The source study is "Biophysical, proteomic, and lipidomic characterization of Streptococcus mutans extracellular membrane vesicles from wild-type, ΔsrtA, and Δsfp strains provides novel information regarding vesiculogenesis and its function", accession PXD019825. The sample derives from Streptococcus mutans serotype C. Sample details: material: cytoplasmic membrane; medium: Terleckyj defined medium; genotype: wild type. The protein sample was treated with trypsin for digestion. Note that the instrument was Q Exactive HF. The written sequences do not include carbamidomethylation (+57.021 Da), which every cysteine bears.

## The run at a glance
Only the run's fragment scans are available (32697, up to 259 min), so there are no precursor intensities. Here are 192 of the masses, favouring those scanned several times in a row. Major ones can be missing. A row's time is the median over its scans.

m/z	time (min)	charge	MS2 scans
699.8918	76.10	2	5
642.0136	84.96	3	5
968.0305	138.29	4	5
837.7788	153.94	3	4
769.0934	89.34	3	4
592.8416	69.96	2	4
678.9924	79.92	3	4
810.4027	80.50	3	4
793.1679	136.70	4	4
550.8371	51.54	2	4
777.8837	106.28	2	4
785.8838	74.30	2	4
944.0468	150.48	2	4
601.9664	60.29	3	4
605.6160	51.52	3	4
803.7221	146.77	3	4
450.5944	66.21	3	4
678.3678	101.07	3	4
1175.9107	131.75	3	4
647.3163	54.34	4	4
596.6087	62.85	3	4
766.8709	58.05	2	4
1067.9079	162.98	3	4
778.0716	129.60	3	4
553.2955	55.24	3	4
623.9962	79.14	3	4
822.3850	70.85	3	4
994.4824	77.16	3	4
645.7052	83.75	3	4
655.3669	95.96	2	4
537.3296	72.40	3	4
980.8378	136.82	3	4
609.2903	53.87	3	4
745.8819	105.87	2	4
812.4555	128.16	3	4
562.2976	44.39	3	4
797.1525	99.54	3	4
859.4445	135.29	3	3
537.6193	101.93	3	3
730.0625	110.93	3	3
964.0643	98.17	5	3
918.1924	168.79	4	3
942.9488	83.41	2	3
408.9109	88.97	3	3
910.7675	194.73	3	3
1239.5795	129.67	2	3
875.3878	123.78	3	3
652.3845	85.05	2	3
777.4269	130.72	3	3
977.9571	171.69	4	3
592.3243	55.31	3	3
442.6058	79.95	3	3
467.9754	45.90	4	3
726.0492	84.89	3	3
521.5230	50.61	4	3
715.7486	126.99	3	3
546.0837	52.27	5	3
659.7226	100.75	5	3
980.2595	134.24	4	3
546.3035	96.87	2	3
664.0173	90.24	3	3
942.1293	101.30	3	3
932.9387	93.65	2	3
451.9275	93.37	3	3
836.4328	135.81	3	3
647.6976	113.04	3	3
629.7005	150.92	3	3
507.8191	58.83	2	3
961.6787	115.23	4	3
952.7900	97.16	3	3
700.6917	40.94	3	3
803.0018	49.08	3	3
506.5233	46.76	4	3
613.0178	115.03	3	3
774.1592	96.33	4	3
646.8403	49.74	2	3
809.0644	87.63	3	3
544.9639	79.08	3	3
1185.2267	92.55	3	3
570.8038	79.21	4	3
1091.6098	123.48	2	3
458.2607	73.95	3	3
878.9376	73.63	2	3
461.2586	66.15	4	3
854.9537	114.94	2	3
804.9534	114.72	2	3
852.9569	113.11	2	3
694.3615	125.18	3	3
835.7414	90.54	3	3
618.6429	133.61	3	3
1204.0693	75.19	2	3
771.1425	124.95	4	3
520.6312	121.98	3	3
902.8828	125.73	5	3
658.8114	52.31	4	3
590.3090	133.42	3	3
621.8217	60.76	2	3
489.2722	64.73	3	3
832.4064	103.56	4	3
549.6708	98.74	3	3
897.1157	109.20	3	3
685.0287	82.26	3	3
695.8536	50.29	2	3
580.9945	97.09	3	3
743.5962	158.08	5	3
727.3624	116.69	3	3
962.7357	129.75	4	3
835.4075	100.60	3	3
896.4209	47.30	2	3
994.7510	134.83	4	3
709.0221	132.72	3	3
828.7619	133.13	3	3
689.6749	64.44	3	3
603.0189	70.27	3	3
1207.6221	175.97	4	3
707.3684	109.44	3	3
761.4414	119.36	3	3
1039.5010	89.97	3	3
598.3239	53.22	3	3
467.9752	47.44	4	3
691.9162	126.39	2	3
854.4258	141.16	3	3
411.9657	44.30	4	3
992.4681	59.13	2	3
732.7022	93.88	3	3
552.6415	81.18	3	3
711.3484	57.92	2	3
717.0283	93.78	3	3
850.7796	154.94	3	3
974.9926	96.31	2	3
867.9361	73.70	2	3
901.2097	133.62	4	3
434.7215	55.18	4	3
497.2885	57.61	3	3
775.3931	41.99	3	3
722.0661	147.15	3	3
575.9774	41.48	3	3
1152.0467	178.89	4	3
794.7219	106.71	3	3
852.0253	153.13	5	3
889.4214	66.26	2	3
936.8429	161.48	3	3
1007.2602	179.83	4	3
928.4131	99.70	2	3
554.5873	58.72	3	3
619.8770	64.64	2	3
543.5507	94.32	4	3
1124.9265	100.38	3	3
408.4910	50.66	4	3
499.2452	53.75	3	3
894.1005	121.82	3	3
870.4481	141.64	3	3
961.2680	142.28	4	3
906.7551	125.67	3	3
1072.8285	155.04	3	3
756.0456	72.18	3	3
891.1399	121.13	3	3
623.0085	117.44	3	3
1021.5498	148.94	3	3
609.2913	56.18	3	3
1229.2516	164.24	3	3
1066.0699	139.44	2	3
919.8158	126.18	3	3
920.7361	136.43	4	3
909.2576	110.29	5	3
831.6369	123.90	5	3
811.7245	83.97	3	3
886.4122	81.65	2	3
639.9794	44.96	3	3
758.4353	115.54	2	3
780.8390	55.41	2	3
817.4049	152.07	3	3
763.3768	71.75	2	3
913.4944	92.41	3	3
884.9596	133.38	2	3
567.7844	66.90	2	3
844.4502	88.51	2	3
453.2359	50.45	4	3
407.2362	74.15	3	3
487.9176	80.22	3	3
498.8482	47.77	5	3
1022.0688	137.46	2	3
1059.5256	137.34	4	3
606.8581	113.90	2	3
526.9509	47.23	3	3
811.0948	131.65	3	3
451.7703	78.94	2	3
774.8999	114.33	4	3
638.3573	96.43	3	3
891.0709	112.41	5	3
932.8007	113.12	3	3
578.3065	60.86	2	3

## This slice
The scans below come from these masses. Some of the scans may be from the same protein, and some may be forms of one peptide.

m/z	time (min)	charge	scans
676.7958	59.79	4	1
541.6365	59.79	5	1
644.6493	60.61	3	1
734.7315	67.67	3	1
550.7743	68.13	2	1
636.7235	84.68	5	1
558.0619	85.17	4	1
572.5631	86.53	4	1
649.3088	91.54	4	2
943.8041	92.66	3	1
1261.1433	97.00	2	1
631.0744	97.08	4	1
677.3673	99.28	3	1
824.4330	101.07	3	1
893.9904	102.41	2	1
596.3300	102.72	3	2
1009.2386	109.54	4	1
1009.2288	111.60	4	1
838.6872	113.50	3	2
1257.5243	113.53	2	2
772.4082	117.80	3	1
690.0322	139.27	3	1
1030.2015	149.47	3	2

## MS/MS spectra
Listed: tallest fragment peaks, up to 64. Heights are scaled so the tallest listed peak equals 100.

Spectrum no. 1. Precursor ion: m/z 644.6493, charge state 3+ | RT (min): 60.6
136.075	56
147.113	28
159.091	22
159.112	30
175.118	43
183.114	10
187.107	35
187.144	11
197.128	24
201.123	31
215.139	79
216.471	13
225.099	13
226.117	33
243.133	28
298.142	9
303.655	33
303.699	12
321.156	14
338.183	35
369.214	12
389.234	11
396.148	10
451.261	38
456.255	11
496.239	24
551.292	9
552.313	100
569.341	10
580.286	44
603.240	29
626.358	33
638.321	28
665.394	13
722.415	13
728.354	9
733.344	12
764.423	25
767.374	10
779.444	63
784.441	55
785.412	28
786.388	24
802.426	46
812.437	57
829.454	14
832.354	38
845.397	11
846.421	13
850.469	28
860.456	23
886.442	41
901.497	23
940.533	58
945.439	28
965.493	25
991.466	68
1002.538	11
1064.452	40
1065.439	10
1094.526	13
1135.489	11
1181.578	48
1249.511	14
Top hit: ELIEEHSEDAGGLTIYR
Match probability: 99%
Not ruled out: n/a
What each peak is:
m/z 136.075: imm Y
m/z 175.118: y1
m/z 215.139: a2
m/z 243.133: b2
m/z 321.156: y2-NH3
m/z 338.183: y2
m/z 396.148: int EEH
m/z 451.261: y3
m/z 552.313: y4
m/z 665.394: y5
m/z 722.415: y6
m/z 733.344: b6-H2O
m/z 779.444: y7
m/z 845.397: y15^2
m/z 850.469: y8
m/z 965.493: y9
m/z 1064.452: b9-H2O
m/z 1094.526: y10
m/z 1135.489: b10-H2O
m/z 1181.578: y11
m/z 1249.511: b12-H2O

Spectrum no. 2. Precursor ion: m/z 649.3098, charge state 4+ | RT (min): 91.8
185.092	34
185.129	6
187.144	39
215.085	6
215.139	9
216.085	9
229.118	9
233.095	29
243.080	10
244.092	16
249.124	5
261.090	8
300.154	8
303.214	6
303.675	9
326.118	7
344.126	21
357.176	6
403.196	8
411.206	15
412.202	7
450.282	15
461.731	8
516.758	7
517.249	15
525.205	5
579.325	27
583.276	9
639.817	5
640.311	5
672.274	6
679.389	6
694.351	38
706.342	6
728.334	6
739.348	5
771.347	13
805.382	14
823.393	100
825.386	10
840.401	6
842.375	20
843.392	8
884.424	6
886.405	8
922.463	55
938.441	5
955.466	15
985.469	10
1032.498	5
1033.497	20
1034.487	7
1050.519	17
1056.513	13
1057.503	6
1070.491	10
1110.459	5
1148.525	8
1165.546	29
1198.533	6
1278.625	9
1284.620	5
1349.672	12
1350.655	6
Top hit: EMTLNDGHTFVALDQVEDEFKR
Match probability: 99%
Not ruled out: n/a
What each peak is:
m/z 185.129: int AL
m/z 187.144: int TL-CO
m/z 215.139: int TL
m/z 229.118: int LD
m/z 233.095: a2
m/z 243.080: b2-H2O
m/z 244.092: int DQ
m/z 249.124: int TF
m/z 261.090: b2
m/z 300.154: int ALD
m/z 303.214: y2
m/z 344.126: b3-H2O
m/z 357.176: int LDQ
m/z 403.196: y6-H2O^2
m/z 412.202: y6^2
m/z 450.282: y3
m/z 461.731: y7^2
m/z 516.758: y8-H2O^2
m/z 517.249: y8-NH3^2
m/z 579.325: y4
m/z 583.276: y9^2
m/z 639.817: y10^2
m/z 694.351: y5
m/z 706.342: b13-H2O^2
m/z 805.382: y6-H2O
m/z 823.393: y6
m/z 922.463: y7
m/z 1032.498: y8-H2O
m/z 1033.497: y8-NH3
m/z 1050.519: y8
m/z 1148.525: y9-NH3
m/z 1165.546: y9
m/z 1278.625: y10
m/z 1349.672: y11

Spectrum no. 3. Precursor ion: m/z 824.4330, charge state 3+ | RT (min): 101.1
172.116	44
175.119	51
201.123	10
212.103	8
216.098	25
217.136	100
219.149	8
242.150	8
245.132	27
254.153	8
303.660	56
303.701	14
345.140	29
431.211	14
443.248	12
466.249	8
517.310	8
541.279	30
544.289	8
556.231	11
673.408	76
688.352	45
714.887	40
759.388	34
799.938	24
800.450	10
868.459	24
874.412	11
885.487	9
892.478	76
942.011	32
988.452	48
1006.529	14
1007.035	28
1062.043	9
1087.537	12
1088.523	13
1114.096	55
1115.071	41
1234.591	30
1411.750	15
Top hit: MISQEVGQGLPFWLPDGATIRR
Match probability: 90%
Not ruled out: n/a
What each peak is:
m/z 175.119: y1
m/z 201.123: int IS
m/z 216.098: int SQ
m/z 217.136: a2
m/z 245.132: b2
m/z 345.140: int SQE
m/z 443.248: y8^2
m/z 544.289: int LPFW
m/z 673.408: y6
m/z 714.887: y12^2
m/z 799.938: y14^2
m/z 868.459: y8-NH3
m/z 885.487: y8
m/z 892.478: y16^2
m/z 942.011: y17^2
m/z 1006.529: y18^2
m/z 1007.035: y18^2 13C
m/z 1062.043: y19-NH3^2
m/z 1114.096: y20^2
m/z 1411.750: y12-NH3

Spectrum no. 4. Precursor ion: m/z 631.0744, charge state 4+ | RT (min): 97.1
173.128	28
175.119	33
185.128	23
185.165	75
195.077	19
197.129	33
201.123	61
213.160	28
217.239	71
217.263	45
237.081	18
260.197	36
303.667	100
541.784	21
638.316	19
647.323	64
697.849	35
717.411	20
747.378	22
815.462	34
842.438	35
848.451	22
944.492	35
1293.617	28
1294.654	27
Top hit: AITQDGSIEIVTPDHEDALDILR
Match probability: 90%
Not ruled out: n/a
What each peak is:
m/z 175.119: y1
m/z 185.128: b2
m/z 638.316: y11-H2O^2
m/z 647.323: y11^2
m/z 697.849: y12^2
m/z 747.378: y13^2
m/z 815.462: y7
m/z 944.492: y8

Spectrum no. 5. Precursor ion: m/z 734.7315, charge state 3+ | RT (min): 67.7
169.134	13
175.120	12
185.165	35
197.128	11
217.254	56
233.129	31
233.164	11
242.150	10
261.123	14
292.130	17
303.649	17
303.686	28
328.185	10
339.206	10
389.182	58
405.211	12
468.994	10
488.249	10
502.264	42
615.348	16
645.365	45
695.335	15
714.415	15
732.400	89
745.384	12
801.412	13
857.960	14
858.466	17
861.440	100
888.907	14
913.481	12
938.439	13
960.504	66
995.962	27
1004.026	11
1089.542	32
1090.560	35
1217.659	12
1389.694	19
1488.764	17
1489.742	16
Top hit: VPYQLIVGDKEVESGTVNVR
Match probability: 99%
Not ruled out: n/a
What each peak is:
m/z 169.134: a2
m/z 175.120: y1
m/z 197.128: b2
m/z 233.129: int PY-CO
m/z 242.150: int QL
m/z 261.123: int PY
m/z 292.130: int YQ
m/z 389.182: int PYQ
m/z 405.211: int YQL
m/z 488.249: b4
m/z 502.264: int PYQL
m/z 615.348: int PYQLI
m/z 645.365: y6
m/z 714.415: b6
m/z 732.400: y7
m/z 857.960: y16^2
m/z 858.466: y16^2 13C
m/z 861.440: y8
m/z 913.481: y17-NH3^2
m/z 960.504: y9
m/z 1089.542: y10
m/z 1217.659: y11
m/z 1389.694: y13
m/z 1488.764: y14

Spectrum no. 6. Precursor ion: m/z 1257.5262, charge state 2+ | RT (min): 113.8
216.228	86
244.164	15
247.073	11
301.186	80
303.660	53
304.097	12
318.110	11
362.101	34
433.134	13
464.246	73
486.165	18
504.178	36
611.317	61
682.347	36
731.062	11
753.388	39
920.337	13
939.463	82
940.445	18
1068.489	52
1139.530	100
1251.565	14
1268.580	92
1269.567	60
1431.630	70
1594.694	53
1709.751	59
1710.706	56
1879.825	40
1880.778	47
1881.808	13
Top hit: AAMDDMGLDYYEAEGEAAFYGPK
Match probability: 99%
Not ruled out: n/a
What each peak is:
m/z 244.164: y2
m/z 247.073: int MD
m/z 301.186: y3
m/z 318.110: int AMD
m/z 362.101: int MDD
m/z 433.134: int AMDD
m/z 464.246: y4
m/z 486.165: b5-H2O
m/z 504.178: b5
m/z 611.317: y5
m/z 682.347: y6
m/z 753.388: y7
m/z 920.337: b9
m/z 939.463: y9
m/z 1068.489: y10
m/z 1139.530: y11
m/z 1251.565: y12-NH3
m/z 1268.580: y12
m/z 1431.630: y13
m/z 1594.694: y14
m/z 1709.751: y15
m/z 1879.825: y17

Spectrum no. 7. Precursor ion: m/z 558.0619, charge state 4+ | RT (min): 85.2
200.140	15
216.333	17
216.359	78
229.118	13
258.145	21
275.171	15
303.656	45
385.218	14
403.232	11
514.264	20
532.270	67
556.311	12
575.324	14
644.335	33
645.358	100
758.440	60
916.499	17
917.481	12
Top hit: AKFDLNNIKENLAIIEQQK
Match probability: 99%
Not ruled out: n/a
What each peak is:
m/z 200.140: b2
m/z 229.118: int DL
m/z 258.145: y2-NH3
m/z 275.171: y2
m/z 385.218: y3-H2O
m/z 403.232: y3
m/z 514.264: y4-H2O
m/z 532.270: y4
m/z 575.324: b5
m/z 644.335: b11^2
m/z 645.358: y5
m/z 758.440: y6
m/z 916.499: b8

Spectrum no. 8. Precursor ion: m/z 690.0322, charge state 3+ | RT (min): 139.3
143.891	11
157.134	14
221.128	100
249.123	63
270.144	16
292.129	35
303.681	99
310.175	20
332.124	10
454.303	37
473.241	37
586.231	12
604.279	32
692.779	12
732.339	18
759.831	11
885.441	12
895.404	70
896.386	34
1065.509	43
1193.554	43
Top hit: TFILSSLLGAGLYQMYYK
Match probability: 90%
Not ruled out: n/a
What each peak is:
m/z 221.128: a2
m/z 249.123: b2
m/z 292.129: int YQ
m/z 310.175: y2
m/z 473.241: y3
m/z 586.231: int YQMY
m/z 604.279: y4
m/z 732.339: y5
m/z 895.404: y6
m/z 1065.509: y8
m/z 1193.554: y10

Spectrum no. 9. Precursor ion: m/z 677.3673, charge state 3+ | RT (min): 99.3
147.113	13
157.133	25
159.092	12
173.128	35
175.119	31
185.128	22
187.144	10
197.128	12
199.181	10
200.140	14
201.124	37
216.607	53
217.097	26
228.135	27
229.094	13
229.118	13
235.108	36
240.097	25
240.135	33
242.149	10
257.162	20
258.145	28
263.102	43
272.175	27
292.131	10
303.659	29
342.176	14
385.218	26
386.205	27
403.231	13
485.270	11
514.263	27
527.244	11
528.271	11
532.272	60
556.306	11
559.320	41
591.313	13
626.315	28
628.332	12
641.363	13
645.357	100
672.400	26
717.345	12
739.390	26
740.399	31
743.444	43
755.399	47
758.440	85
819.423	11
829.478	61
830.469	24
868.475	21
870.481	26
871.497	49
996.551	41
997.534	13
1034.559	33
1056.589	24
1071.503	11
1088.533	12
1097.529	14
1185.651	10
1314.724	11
Compared with scan 7, this peptide measures about 199.14 Da lighter. The peaks in common include scan 7's y3, y4, y5 and y6.
Top hit: FDLNNIKENLAIIEQQK
Match probability: 99%
Not ruled out: n/a
What each peak is:
m/z 147.113: y1
m/z 235.108: a2
m/z 257.162: y2-H2O
m/z 258.145: y2-NH3
m/z 263.102: b2
m/z 342.176: int LNN
m/z 385.218: y3-H2O
m/z 386.205: y3-NH3
m/z 403.231: y3
m/z 485.270: int NIKE
m/z 514.263: y4-H2O
m/z 532.272: y4
m/z 628.332: y5-NH3
m/z 645.357: y5
m/z 758.440: y6
m/z 829.478: y7
m/z 1071.503: b9-NH3
m/z 1088.533: b9
m/z 1185.651: y10

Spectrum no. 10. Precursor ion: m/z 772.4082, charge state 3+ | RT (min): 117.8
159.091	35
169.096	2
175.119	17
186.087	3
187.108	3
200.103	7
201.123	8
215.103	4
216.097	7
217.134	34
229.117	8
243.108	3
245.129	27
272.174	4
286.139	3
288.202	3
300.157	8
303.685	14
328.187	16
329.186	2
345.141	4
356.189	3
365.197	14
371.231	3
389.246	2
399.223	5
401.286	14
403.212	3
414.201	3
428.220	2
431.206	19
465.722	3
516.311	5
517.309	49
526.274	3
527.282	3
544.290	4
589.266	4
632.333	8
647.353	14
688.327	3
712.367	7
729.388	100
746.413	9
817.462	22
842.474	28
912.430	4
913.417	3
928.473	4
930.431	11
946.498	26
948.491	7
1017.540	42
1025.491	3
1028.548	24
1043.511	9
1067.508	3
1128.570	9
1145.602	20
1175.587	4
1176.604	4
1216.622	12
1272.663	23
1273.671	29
Relative to scan 3, this peptide measures about 156.07 Da lighter. Recurring here: that scan's b2 and y1. Shifted by that mass, divided by the ion's charge: scan 3's y18^2 to 928.473 (y17^2 here).
Top hit: MISQEVGQGLPFWLPDGATIR
Match probability: 90%
Not ruled out: n/a
What each peak is:
m/z 159.091: imm W
m/z 175.119: y1
m/z 186.087: int GQ
m/z 201.123: int IS
m/z 216.097: int SQ
m/z 217.134: a2
m/z 229.117: int EV
m/z 243.108: int GQG
m/z 245.129: b2
m/z 286.139: int EVG
m/z 288.202: y2
m/z 345.141: int SQE
m/z 356.189: y7-H2O^2
m/z 365.197: y7^2
m/z 389.246: y3
m/z 431.206: int PFW
m/z 517.309: y5
m/z 544.290: int LPFW
m/z 589.266: b5
m/z 632.333: y6
m/z 688.327: b6
m/z 712.367: y7-NH3
m/z 729.388: y7
m/z 842.474: y8
m/z 912.430: b9-H2O
m/z 913.417: b9-NH3
m/z 928.473: y17^2
m/z 930.431: b9
m/z 1025.491: b10-H2O
m/z 1028.548: y9
m/z 1043.511: b10
m/z 1272.663: y11
m/z 1273.671: y11 13C

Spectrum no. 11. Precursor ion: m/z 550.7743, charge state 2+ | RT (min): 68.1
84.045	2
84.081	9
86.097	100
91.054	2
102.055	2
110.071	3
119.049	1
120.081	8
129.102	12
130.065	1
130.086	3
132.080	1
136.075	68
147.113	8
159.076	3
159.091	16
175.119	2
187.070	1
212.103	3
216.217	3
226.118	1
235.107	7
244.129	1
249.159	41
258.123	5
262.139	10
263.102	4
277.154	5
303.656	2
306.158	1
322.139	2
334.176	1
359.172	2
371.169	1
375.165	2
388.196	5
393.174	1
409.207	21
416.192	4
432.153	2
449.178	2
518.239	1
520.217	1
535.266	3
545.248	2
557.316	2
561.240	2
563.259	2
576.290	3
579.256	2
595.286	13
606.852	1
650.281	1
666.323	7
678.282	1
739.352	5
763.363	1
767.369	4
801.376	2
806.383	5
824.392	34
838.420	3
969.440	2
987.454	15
Top hit: IYGTAWFDK
Match probability: 99%
Not ruled out: n/a
What each peak is:
m/z 84.081: imm K-NH3
m/z 86.097: imm L/I
m/z 120.081: imm F
m/z 129.102: y1-H2O
m/z 130.086: y1-NH3
m/z 136.075: imm Y
m/z 147.113: y1
m/z 159.076: int GT
m/z 159.091: imm W
m/z 235.107: int FD-CO
m/z 244.129: y2-H2O
m/z 249.159: a2
m/z 258.123: int AW
m/z 262.139: y2
m/z 263.102: int FD
m/z 277.154: b2
m/z 322.139: int YGT
m/z 334.176: b3
m/z 359.172: int TAW
m/z 393.174: int YGTA
m/z 409.207: y3
m/z 416.192: int GTAW
m/z 449.178: int WFD
m/z 520.217: int AWFD
m/z 595.286: y4
m/z 666.323: y5
m/z 767.369: y6
m/z 806.383: y7-H2O
m/z 824.392: y7
m/z 969.440: y8-H2O
m/z 987.454: y8

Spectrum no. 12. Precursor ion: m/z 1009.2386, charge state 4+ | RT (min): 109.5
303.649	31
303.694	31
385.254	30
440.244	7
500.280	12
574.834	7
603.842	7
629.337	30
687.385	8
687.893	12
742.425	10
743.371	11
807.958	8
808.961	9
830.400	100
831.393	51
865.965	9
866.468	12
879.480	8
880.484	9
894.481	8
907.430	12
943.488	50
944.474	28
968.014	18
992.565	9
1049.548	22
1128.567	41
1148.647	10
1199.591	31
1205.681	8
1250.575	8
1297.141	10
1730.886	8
Top hit: RLFPDIHLGVGPAIQ(deam)DGFYYDTDNEAGQISNEDLPR
Match probability: 75%
Not ruled out: RLFPDIHLGVGPAIQDGFYYDTDNEAGQISNEDLPR with an M+1 precursor 10%
Deamidation and a 13C precursor both add about 1 Da.
What each peak is, taking the likeliest candidate:
m/z 385.254: y3
m/z 440.244: b7^2
m/z 500.280: y4
m/z 574.834: b10^2
m/z 629.337: b5
m/z 687.385: b13^2
m/z 742.425: b6
m/z 743.371: y6
m/z 830.400: y7
m/z 865.965: b16^2
m/z 866.468: b16^2 13C
m/z 879.480: b7
m/z 894.481: b17^2
m/z 943.488: y8
m/z 968.014: b18^2
m/z 992.565: b8
m/z 1049.548: b19^2
m/z 1128.567: y10
m/z 1148.647: b10
m/z 1199.591: y11
m/z 1205.681: b11

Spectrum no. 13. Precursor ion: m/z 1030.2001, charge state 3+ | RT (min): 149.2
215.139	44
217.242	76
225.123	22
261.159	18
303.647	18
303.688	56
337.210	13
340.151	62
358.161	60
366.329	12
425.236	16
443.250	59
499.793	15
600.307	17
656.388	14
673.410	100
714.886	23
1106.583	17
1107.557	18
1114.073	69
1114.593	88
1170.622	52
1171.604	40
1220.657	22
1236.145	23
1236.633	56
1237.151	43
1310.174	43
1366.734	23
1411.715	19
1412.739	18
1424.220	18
Against scan 3, this peptide measures about 617.30 Da heavier. Shared peaks include scan 3's y6, y8^2, y12^2 and y20^2.
Top hit: ELDLFMISQEVGQGLPFWLPDGATIRR
Match probability: 90%
Not ruled out: n/a
What each peak is:
m/z 215.139: a2
m/z 225.123: b2-H2O
m/z 261.159: int LF
m/z 337.210: y6^2
m/z 340.151: b3-H2O
m/z 358.161: b3
m/z 443.250: y8^2
m/z 499.793: y9^2
m/z 600.307: b5-H2O
m/z 656.388: y6-NH3
m/z 673.410: y6
m/z 714.886: y12^2
m/z 1114.073: y20^2
m/z 1170.622: y21^2
m/z 1236.145: y22^2

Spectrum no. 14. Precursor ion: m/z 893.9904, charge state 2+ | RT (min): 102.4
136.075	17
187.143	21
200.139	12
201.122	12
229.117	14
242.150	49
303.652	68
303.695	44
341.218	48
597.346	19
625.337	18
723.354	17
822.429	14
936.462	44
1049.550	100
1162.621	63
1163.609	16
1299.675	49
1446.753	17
Top hit: IQVFHLLNVAGAYWR
Match probability: 99%
Not ruled out: n/a
What each peak is:
m/z 136.075: imm Y
m/z 242.150: b2
m/z 341.218: b3
m/z 597.346: a5
m/z 625.337: b5
m/z 723.354: y6
m/z 822.429: y7
m/z 936.462: y8
m/z 1049.550: y9
m/z 1162.621: y10
m/z 1299.675: y11
m/z 1446.753: y12

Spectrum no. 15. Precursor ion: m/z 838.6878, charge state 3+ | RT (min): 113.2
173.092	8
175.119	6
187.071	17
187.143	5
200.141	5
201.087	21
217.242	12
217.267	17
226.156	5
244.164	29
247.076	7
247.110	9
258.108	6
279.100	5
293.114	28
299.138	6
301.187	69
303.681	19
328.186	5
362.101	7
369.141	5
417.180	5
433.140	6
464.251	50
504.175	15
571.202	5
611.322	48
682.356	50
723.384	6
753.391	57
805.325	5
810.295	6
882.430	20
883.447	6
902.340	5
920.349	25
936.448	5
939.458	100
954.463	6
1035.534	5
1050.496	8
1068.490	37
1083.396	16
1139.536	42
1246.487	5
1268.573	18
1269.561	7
Same neutral mass as scan 6, at another charge. The peaks in common include that scan's y4, y5, y6, y7, y9, y10, y11 and y12.
Top hit: AAMDDMGLDYYEAEGEAAFYGPK
Match probability: 99%
Not ruled out: n/a
What each peak is:
m/z 173.092: int EA-CO
m/z 187.071: int EG
m/z 201.087: int EA
m/z 226.156: y2-H2O
m/z 244.164: y2
m/z 247.076: int MD
m/z 258.108: int AEG
m/z 279.100: int DY
m/z 293.114: int YE
m/z 301.187: y3
m/z 362.101: int MDD
m/z 417.180: int DMGL
m/z 433.140: int AMDD
m/z 464.251: y4
m/z 504.175: b5
m/z 571.202: int DYYE
m/z 611.322: y5
m/z 682.356: y6
m/z 753.391: y7
m/z 805.325: b8
m/z 882.430: y8
m/z 902.340: b9-H2O
m/z 920.349: b9
m/z 939.458: y9
m/z 1050.496: y10-H2O
m/z 1068.490: y10
m/z 1083.396: b10
m/z 1139.536: y11
m/z 1246.487: b11
m/z 1268.573: y12

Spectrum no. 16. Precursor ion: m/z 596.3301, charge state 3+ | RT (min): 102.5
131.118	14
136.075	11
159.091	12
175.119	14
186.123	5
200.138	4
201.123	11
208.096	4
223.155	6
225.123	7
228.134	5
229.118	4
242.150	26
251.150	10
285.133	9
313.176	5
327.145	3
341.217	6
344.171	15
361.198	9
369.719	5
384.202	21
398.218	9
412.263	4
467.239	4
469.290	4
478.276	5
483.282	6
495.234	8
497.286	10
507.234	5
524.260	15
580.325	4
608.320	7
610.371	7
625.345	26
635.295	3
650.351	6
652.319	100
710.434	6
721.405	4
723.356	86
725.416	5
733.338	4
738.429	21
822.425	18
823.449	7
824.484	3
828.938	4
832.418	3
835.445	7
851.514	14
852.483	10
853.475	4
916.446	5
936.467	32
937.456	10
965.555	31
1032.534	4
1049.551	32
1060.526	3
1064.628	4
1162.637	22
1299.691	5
The same neutral mass as scan 14, in a different charge state and at about the same time. The peaks in common include scan 14's b3, b5, y6, y7, y8, y9, y10 and y11.
Top hit: IQVFHLLNVAGAYWR
Match probability: 99%
Not ruled out: n/a
What each peak is:
m/z 136.075: imm Y
m/z 159.091: imm W
m/z 175.119: y1
m/z 200.138: int QV-CO
m/z 223.155: int HL-CO
m/z 225.123: b2-NH3
m/z 228.134: int QV
m/z 242.150: b2
m/z 251.150: int HL
m/z 285.133: int FH
m/z 313.176: b5^2
m/z 341.217: b3
m/z 344.171: y2-NH3
m/z 361.198: y2
m/z 369.719: b6^2
m/z 384.202: int VFH
m/z 398.218: int FHL
m/z 478.276: int HLLN
m/z 483.282: b8^2
m/z 497.286: int VFHL
m/z 507.234: y3-NH3
m/z 524.260: y3
m/z 608.320: b5-NH3
m/z 625.345: b5
m/z 635.295: y5-NH3
m/z 650.351: y11^2
m/z 652.319: y5
m/z 710.434: a6
m/z 721.405: b6-NH3
m/z 723.356: y6
m/z 738.429: b6
m/z 822.425: y7
m/z 828.938: y14-NH3^2
m/z 851.514: b7
m/z 936.467: y8
m/z 965.555: b8
m/z 1032.534: y9-NH3
m/z 1049.551: y9
m/z 1064.628: b9
m/z 1162.637: y10
m/z 1299.691: y11

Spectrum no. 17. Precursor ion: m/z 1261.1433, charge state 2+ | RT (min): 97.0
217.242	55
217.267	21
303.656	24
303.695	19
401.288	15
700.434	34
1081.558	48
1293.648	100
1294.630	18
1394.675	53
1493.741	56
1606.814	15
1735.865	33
Top hit: AITQDGSIEIVTPDHEDALDILR
Match probability: 90%
Not ruled out: n/a
What each peak is:
m/z 401.288: y3
m/z 700.434: y6
m/z 1081.558: y9
m/z 1293.648: y11
m/z 1394.675: y12
m/z 1493.741: y13
m/z 1606.814: y14
m/z 1735.865: y15

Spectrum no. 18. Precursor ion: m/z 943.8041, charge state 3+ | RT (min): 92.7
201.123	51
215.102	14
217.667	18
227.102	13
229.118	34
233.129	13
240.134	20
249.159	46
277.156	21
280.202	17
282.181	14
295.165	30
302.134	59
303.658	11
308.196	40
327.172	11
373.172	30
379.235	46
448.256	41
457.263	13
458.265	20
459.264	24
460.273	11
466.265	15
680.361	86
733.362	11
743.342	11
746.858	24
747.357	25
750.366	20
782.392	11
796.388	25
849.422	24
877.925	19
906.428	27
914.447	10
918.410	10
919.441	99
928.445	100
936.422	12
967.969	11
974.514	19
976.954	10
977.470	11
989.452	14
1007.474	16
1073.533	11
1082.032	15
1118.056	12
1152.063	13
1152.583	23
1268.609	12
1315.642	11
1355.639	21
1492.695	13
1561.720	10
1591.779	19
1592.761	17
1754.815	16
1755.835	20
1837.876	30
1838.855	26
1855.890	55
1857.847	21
Top hit: YITDKEVASGYQHVYTPPIASVDLY
Match probability: 90%
Not ruled out: n/a
What each peak is:
m/z 201.123: int EV-CO
m/z 215.102: int VD
m/z 229.118: int EV
m/z 249.159: a2
m/z 277.156: b2
m/z 282.181: int PIA
m/z 295.165: y2
m/z 302.134: int SVD
m/z 308.196: int PPI
m/z 373.172: int DKE
m/z 379.235: int PPIA
m/z 466.265: int PPIAS
m/z 746.858: b13^2
m/z 747.357: b13^2 13C
m/z 750.366: b6
m/z 796.388: b14^2
m/z 849.422: b7
m/z 877.925: b15^2
m/z 919.441: b16-H2O^2
m/z 928.445: b16^2
m/z 967.969: b17-H2O^2
m/z 974.514: y9
m/z 976.954: b17^2
m/z 1073.533: b19-NH3^2
m/z 1082.032: b19^2
m/z 1152.063: b21-H2O^2
m/z 1152.583: b21-NH3^2
m/z 1268.609: y23-NH3^2
m/z 1315.642: b24-H2O^2
m/z 1355.639: b12
m/z 1492.695: b13
m/z 1591.779: b14
m/z 1754.815: b15
m/z 1837.876: b16-H2O
m/z 1838.855: b16-NH3
m/z 1855.890: b16

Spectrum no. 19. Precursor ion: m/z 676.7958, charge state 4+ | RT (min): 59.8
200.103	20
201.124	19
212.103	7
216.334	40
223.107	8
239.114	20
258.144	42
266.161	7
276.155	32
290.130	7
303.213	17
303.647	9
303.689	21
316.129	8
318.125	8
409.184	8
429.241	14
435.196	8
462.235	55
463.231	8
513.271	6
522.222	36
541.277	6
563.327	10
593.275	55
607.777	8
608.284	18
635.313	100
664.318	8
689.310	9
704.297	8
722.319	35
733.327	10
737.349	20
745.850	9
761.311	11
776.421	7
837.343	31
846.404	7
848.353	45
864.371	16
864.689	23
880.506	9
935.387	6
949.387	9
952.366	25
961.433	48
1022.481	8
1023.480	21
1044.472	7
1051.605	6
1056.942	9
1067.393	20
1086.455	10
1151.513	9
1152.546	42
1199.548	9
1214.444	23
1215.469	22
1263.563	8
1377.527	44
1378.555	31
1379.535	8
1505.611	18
Top hit: LSYRDPNDTHKYFDDDEMWEK
Match probability: 99%
Not ruled out: n/a
What each peak is:
m/z 201.124: b2
m/z 212.103: int PN
m/z 223.107: y3-NH3^2
m/z 239.114: int TH
m/z 258.144: y2-H2O
m/z 266.161: int HK
m/z 276.155: y2
m/z 290.130: int MW-CO
m/z 316.129: int WE
m/z 318.125: int MW
m/z 435.196: int YRD
m/z 462.235: y3
m/z 593.275: y4
m/z 635.313: b5
m/z 664.318: b11^2
m/z 704.297: y5-H2O
m/z 722.319: y5
m/z 737.349: b12-NH3^2
m/z 745.850: b12^2
m/z 837.343: y6
m/z 846.404: b7
m/z 864.371: y20^3
m/z 952.366: y7
m/z 961.433: b8
m/z 1044.472: b9-H2O
m/z 1067.393: y8
m/z 1199.548: b10
m/z 1214.444: y9
m/z 1377.527: y10
m/z 1505.611: y11

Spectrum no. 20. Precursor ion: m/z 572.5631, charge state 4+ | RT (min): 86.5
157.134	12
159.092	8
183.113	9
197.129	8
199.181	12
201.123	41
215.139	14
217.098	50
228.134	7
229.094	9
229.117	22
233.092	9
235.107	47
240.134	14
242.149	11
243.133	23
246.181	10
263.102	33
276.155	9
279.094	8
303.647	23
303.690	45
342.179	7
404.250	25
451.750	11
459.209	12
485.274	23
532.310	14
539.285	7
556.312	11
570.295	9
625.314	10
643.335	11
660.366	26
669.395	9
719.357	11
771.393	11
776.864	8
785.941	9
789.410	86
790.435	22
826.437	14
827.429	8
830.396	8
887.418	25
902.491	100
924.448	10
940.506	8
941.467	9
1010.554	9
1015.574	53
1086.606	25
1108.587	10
Relative to scan 9, the neutral mass is about 257.14 Da heavier. Shared peaks include scan 9's b2. Shifted by that mass: scan 9's y1 to 404.250 (y3 here), y3 to 660.366 (y5 here), y4 to 789.410 (y6 here), y5 to 902.491 (y7 here), y6 to 1015.574 (y8 here).
Top hit: FDLNNIKENLAIIEQQKEK
Match probability: 99%
Not ruled out: n/a
What each peak is:
m/z 201.123: int DL-CO
m/z 215.139: int IE-CO
m/z 228.134: int LN
m/z 229.094: int NN
m/z 229.117: int DL
m/z 235.107: a2
m/z 243.133: int IE
m/z 263.102: b2
m/z 276.155: y2
m/z 342.179: int LNN
m/z 404.250: y3
m/z 451.750: y7^2
m/z 485.274: int NIKE
m/z 532.310: y4
m/z 643.335: y5-NH3
m/z 660.366: y5
m/z 771.393: y6-H2O
m/z 785.941: y13^2
m/z 789.410: y6
m/z 902.491: y7
m/z 1015.574: y8
m/z 1086.606: y9

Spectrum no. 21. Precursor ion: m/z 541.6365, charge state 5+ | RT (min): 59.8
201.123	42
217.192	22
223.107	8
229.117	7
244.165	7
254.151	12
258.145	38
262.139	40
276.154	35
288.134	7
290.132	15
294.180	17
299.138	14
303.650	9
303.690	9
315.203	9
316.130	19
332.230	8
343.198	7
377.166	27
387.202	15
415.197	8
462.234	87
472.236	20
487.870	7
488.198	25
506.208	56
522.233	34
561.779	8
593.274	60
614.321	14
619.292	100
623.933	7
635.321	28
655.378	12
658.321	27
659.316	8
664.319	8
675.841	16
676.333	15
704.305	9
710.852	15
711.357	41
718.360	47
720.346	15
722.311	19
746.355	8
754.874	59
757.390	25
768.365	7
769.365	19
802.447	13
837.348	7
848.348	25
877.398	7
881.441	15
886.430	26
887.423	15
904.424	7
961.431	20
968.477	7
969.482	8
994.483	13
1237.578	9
The same neutral mass as scan 19, at another charge and at about the same time. Shared peaks include scan 19's b5, b8, b11^2, y2, y3, y4, y5 and y6.
Top hit: LSYRDPNDTHKYFDDDEMWEK
Match probability: 90%
Not ruled out: n/a
What each peak is:
m/z 201.123: b2
m/z 223.107: y3-NH3^2
m/z 258.145: y2-H2O
m/z 276.154: y2
m/z 288.134: y4-H2O^2
m/z 415.197: b7-NH3^2
m/z 462.234: y3
m/z 522.233: int SYRD
m/z 593.274: y4
m/z 635.321: b5
m/z 664.319: b11^2
m/z 704.305: y5-H2O
m/z 722.311: y5
m/z 837.348: y6
m/z 961.431: b8

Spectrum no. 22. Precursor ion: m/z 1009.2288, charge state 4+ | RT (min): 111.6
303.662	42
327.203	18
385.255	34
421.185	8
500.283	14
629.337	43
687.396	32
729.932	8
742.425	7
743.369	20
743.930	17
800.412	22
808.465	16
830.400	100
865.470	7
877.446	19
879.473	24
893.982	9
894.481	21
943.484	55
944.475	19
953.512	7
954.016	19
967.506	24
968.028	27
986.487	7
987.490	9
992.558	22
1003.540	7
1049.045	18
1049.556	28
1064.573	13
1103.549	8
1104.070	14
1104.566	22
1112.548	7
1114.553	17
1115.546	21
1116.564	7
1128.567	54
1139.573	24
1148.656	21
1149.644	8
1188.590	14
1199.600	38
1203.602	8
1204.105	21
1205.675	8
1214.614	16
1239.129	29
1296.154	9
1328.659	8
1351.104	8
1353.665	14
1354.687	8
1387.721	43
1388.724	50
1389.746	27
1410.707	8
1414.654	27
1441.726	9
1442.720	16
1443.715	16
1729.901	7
Top hit: RLFPDIHLGVGPAIQDGFYYDTDN(deam)EAGQISNEDLPR
Match probability: 60%
Not ruled out: RLFPDIHLGVGPAIQDGFYYDTDNEAGQISNEDLPR with an M+1 precursor 25%
What each peak is, taking the likeliest candidate:
m/z 327.203: int LGVG
m/z 385.255: y3
m/z 500.283: y4
m/z 629.337: b5
m/z 687.396: b13^2
m/z 742.425: b6
m/z 743.369: y6
m/z 743.930: b14^2
m/z 830.400: y7
m/z 865.470: b16^2
m/z 879.473: b7
m/z 893.982: b17^2
m/z 943.484: y8
m/z 967.506: b18^2
m/z 992.558: b8
m/z 1049.045: b19^2
m/z 1049.556: b19^2 13C
m/z 1128.567: y10
m/z 1148.656: b10
m/z 1199.600: y11
m/z 1205.675: b11
m/z 1328.659: y12

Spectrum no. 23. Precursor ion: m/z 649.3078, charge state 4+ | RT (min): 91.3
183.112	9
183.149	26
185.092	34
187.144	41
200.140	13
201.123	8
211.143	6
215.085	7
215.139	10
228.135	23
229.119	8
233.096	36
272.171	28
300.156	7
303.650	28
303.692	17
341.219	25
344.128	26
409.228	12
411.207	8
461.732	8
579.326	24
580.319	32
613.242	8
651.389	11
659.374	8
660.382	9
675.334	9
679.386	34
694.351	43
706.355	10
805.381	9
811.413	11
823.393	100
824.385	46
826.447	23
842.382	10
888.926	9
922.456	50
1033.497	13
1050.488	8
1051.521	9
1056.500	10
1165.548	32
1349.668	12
The same precursor as scan 2. The peaks in common include that scan's y4, y5, y6, y7, y7^2, y9 and y11.
Top hit: EMTLNDGHTFVALDQVEDEFKR
Match probability: 90%
Not ruled out: n/a
What each peak is:
m/z 187.144: int TL-CO
m/z 200.140: int LN-CO
m/z 201.123: int LD-CO
m/z 215.139: int TL
m/z 228.135: int LN
m/z 229.119: int LD
m/z 233.096: a2
m/z 300.156: int ALD
m/z 344.128: b3-H2O
m/z 461.732: y7^2
m/z 579.326: y4
m/z 675.334: y11^2
m/z 694.351: y5
m/z 805.381: y6-H2O
m/z 823.393: y6
m/z 922.456: y7
m/z 1033.497: y8-NH3
m/z 1165.548: y9
m/z 1349.668: y11

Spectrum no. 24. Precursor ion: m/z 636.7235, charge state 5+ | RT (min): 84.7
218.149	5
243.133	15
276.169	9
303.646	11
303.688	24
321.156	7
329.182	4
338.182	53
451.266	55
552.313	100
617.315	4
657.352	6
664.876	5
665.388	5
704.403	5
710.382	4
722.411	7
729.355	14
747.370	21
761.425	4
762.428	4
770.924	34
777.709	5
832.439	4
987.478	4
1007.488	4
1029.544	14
Compared with scan 1, this peptide measures about 1247.66 Da heavier. The peaks in common include scan 1's b2, y2, y3, y4, y5 and y6.
Top hit: EIFKNDPYKLELIEEHSEDAGGLTIYR
Match probability: 90%
Not ruled out: n/a
What each peak is:
m/z 243.133: b2
m/z 276.169: int FK
m/z 321.156: y2-NH3
m/z 329.182: int GGLT
m/z 338.182: y2
m/z 451.266: y3
m/z 552.313: y4
m/z 665.388: y5
m/z 704.403: y6-H2O
m/z 722.411: y6
m/z 729.355: b6-H2O
m/z 747.370: b6
m/z 761.425: y7-H2O
m/z 762.428: y7-NH3
m/z 1007.488: b8

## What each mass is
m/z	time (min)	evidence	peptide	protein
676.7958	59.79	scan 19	LSYRDPNDTHKYFDDDEMWEK	thrS
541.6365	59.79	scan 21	LSYRDPNDTHKYFDDDEMWEK	thrS
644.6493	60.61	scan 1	ELIEEHSEDAGGLTIYR	thrS
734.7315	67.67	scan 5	VPYQLIVGDKEVESGTVNVR	a variant or close relative of thrS
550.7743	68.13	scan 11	IYGTAWFDK	thrS
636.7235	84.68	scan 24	EIFKNDPYKLELIEEHSEDAGGLTIYR	thrS
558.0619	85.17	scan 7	AKFDLNNIKENLAIIEQQK	Chemotaxis protein (A0AAX1K173)
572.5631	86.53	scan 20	FDLNNIKENLAIIEQQKEK	Chemotaxis protein (A0AAX1K173)
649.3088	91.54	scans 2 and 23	EMTLNDGHTFVALDQVEDEFKR	thrS
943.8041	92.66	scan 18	YITDKEVASGYQHVYTPPIASVDLY	thrS
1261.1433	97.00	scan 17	AITQDGSIEIVTPDHEDALDILR	thrS
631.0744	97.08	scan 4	AITQDGSIEIVTPDHEDALDILR	thrS
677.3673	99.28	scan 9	FDLNNIKENLAIIEQQK	Chemotaxis protein (A0AAX1K173)
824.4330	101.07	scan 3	MISQEVGQGLPFWLPDGATIRR	thrS
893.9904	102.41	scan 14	IQVFHLLNVAGAYWR	thrS
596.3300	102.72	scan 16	IQVFHLLNVAGAYWR	thrS
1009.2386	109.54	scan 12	RLFPDIHLGVGPAIQ(deam)DGFYYDTDNEAGQISNEDLPR (uncertain)	thrS
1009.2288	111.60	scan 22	RLFPDIHLGVGPAIQDGFYYDTDN(deam)EAGQISNEDLPR (modification uncertain)	thrS
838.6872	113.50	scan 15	AAMDDMGLDYYEAEGEAAFYGPK	thrS
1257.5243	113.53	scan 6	AAMDDMGLDYYEAEGEAAFYGPK	thrS
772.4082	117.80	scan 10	MISQEVGQGLPFWLPDGATIR	thrS
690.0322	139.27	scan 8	TFILSSLLGAGLYQMYYK	Chemotaxis protein (A0AAX1K173)
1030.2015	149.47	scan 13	ELDLFMISQEVGQGLPFWLPDGATIRR	thrS

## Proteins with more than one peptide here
- Scans 1, 2, 3, 4, 5, 6, 10, 11, 12, 13, 14, 15, 16, 17, 18, 19, 21, 22, 23 and 24: 14 peptides of Threonine--tRNA ligase (thrS, Q8DT12) or of its close relatives.
- Scans 7, 8, 9 and 20: 4 peptides of Chemotaxis protein (IGS65_005815, A0AAX1K173). These scans cover residues 5-22 and 40-60 of its 94 residues.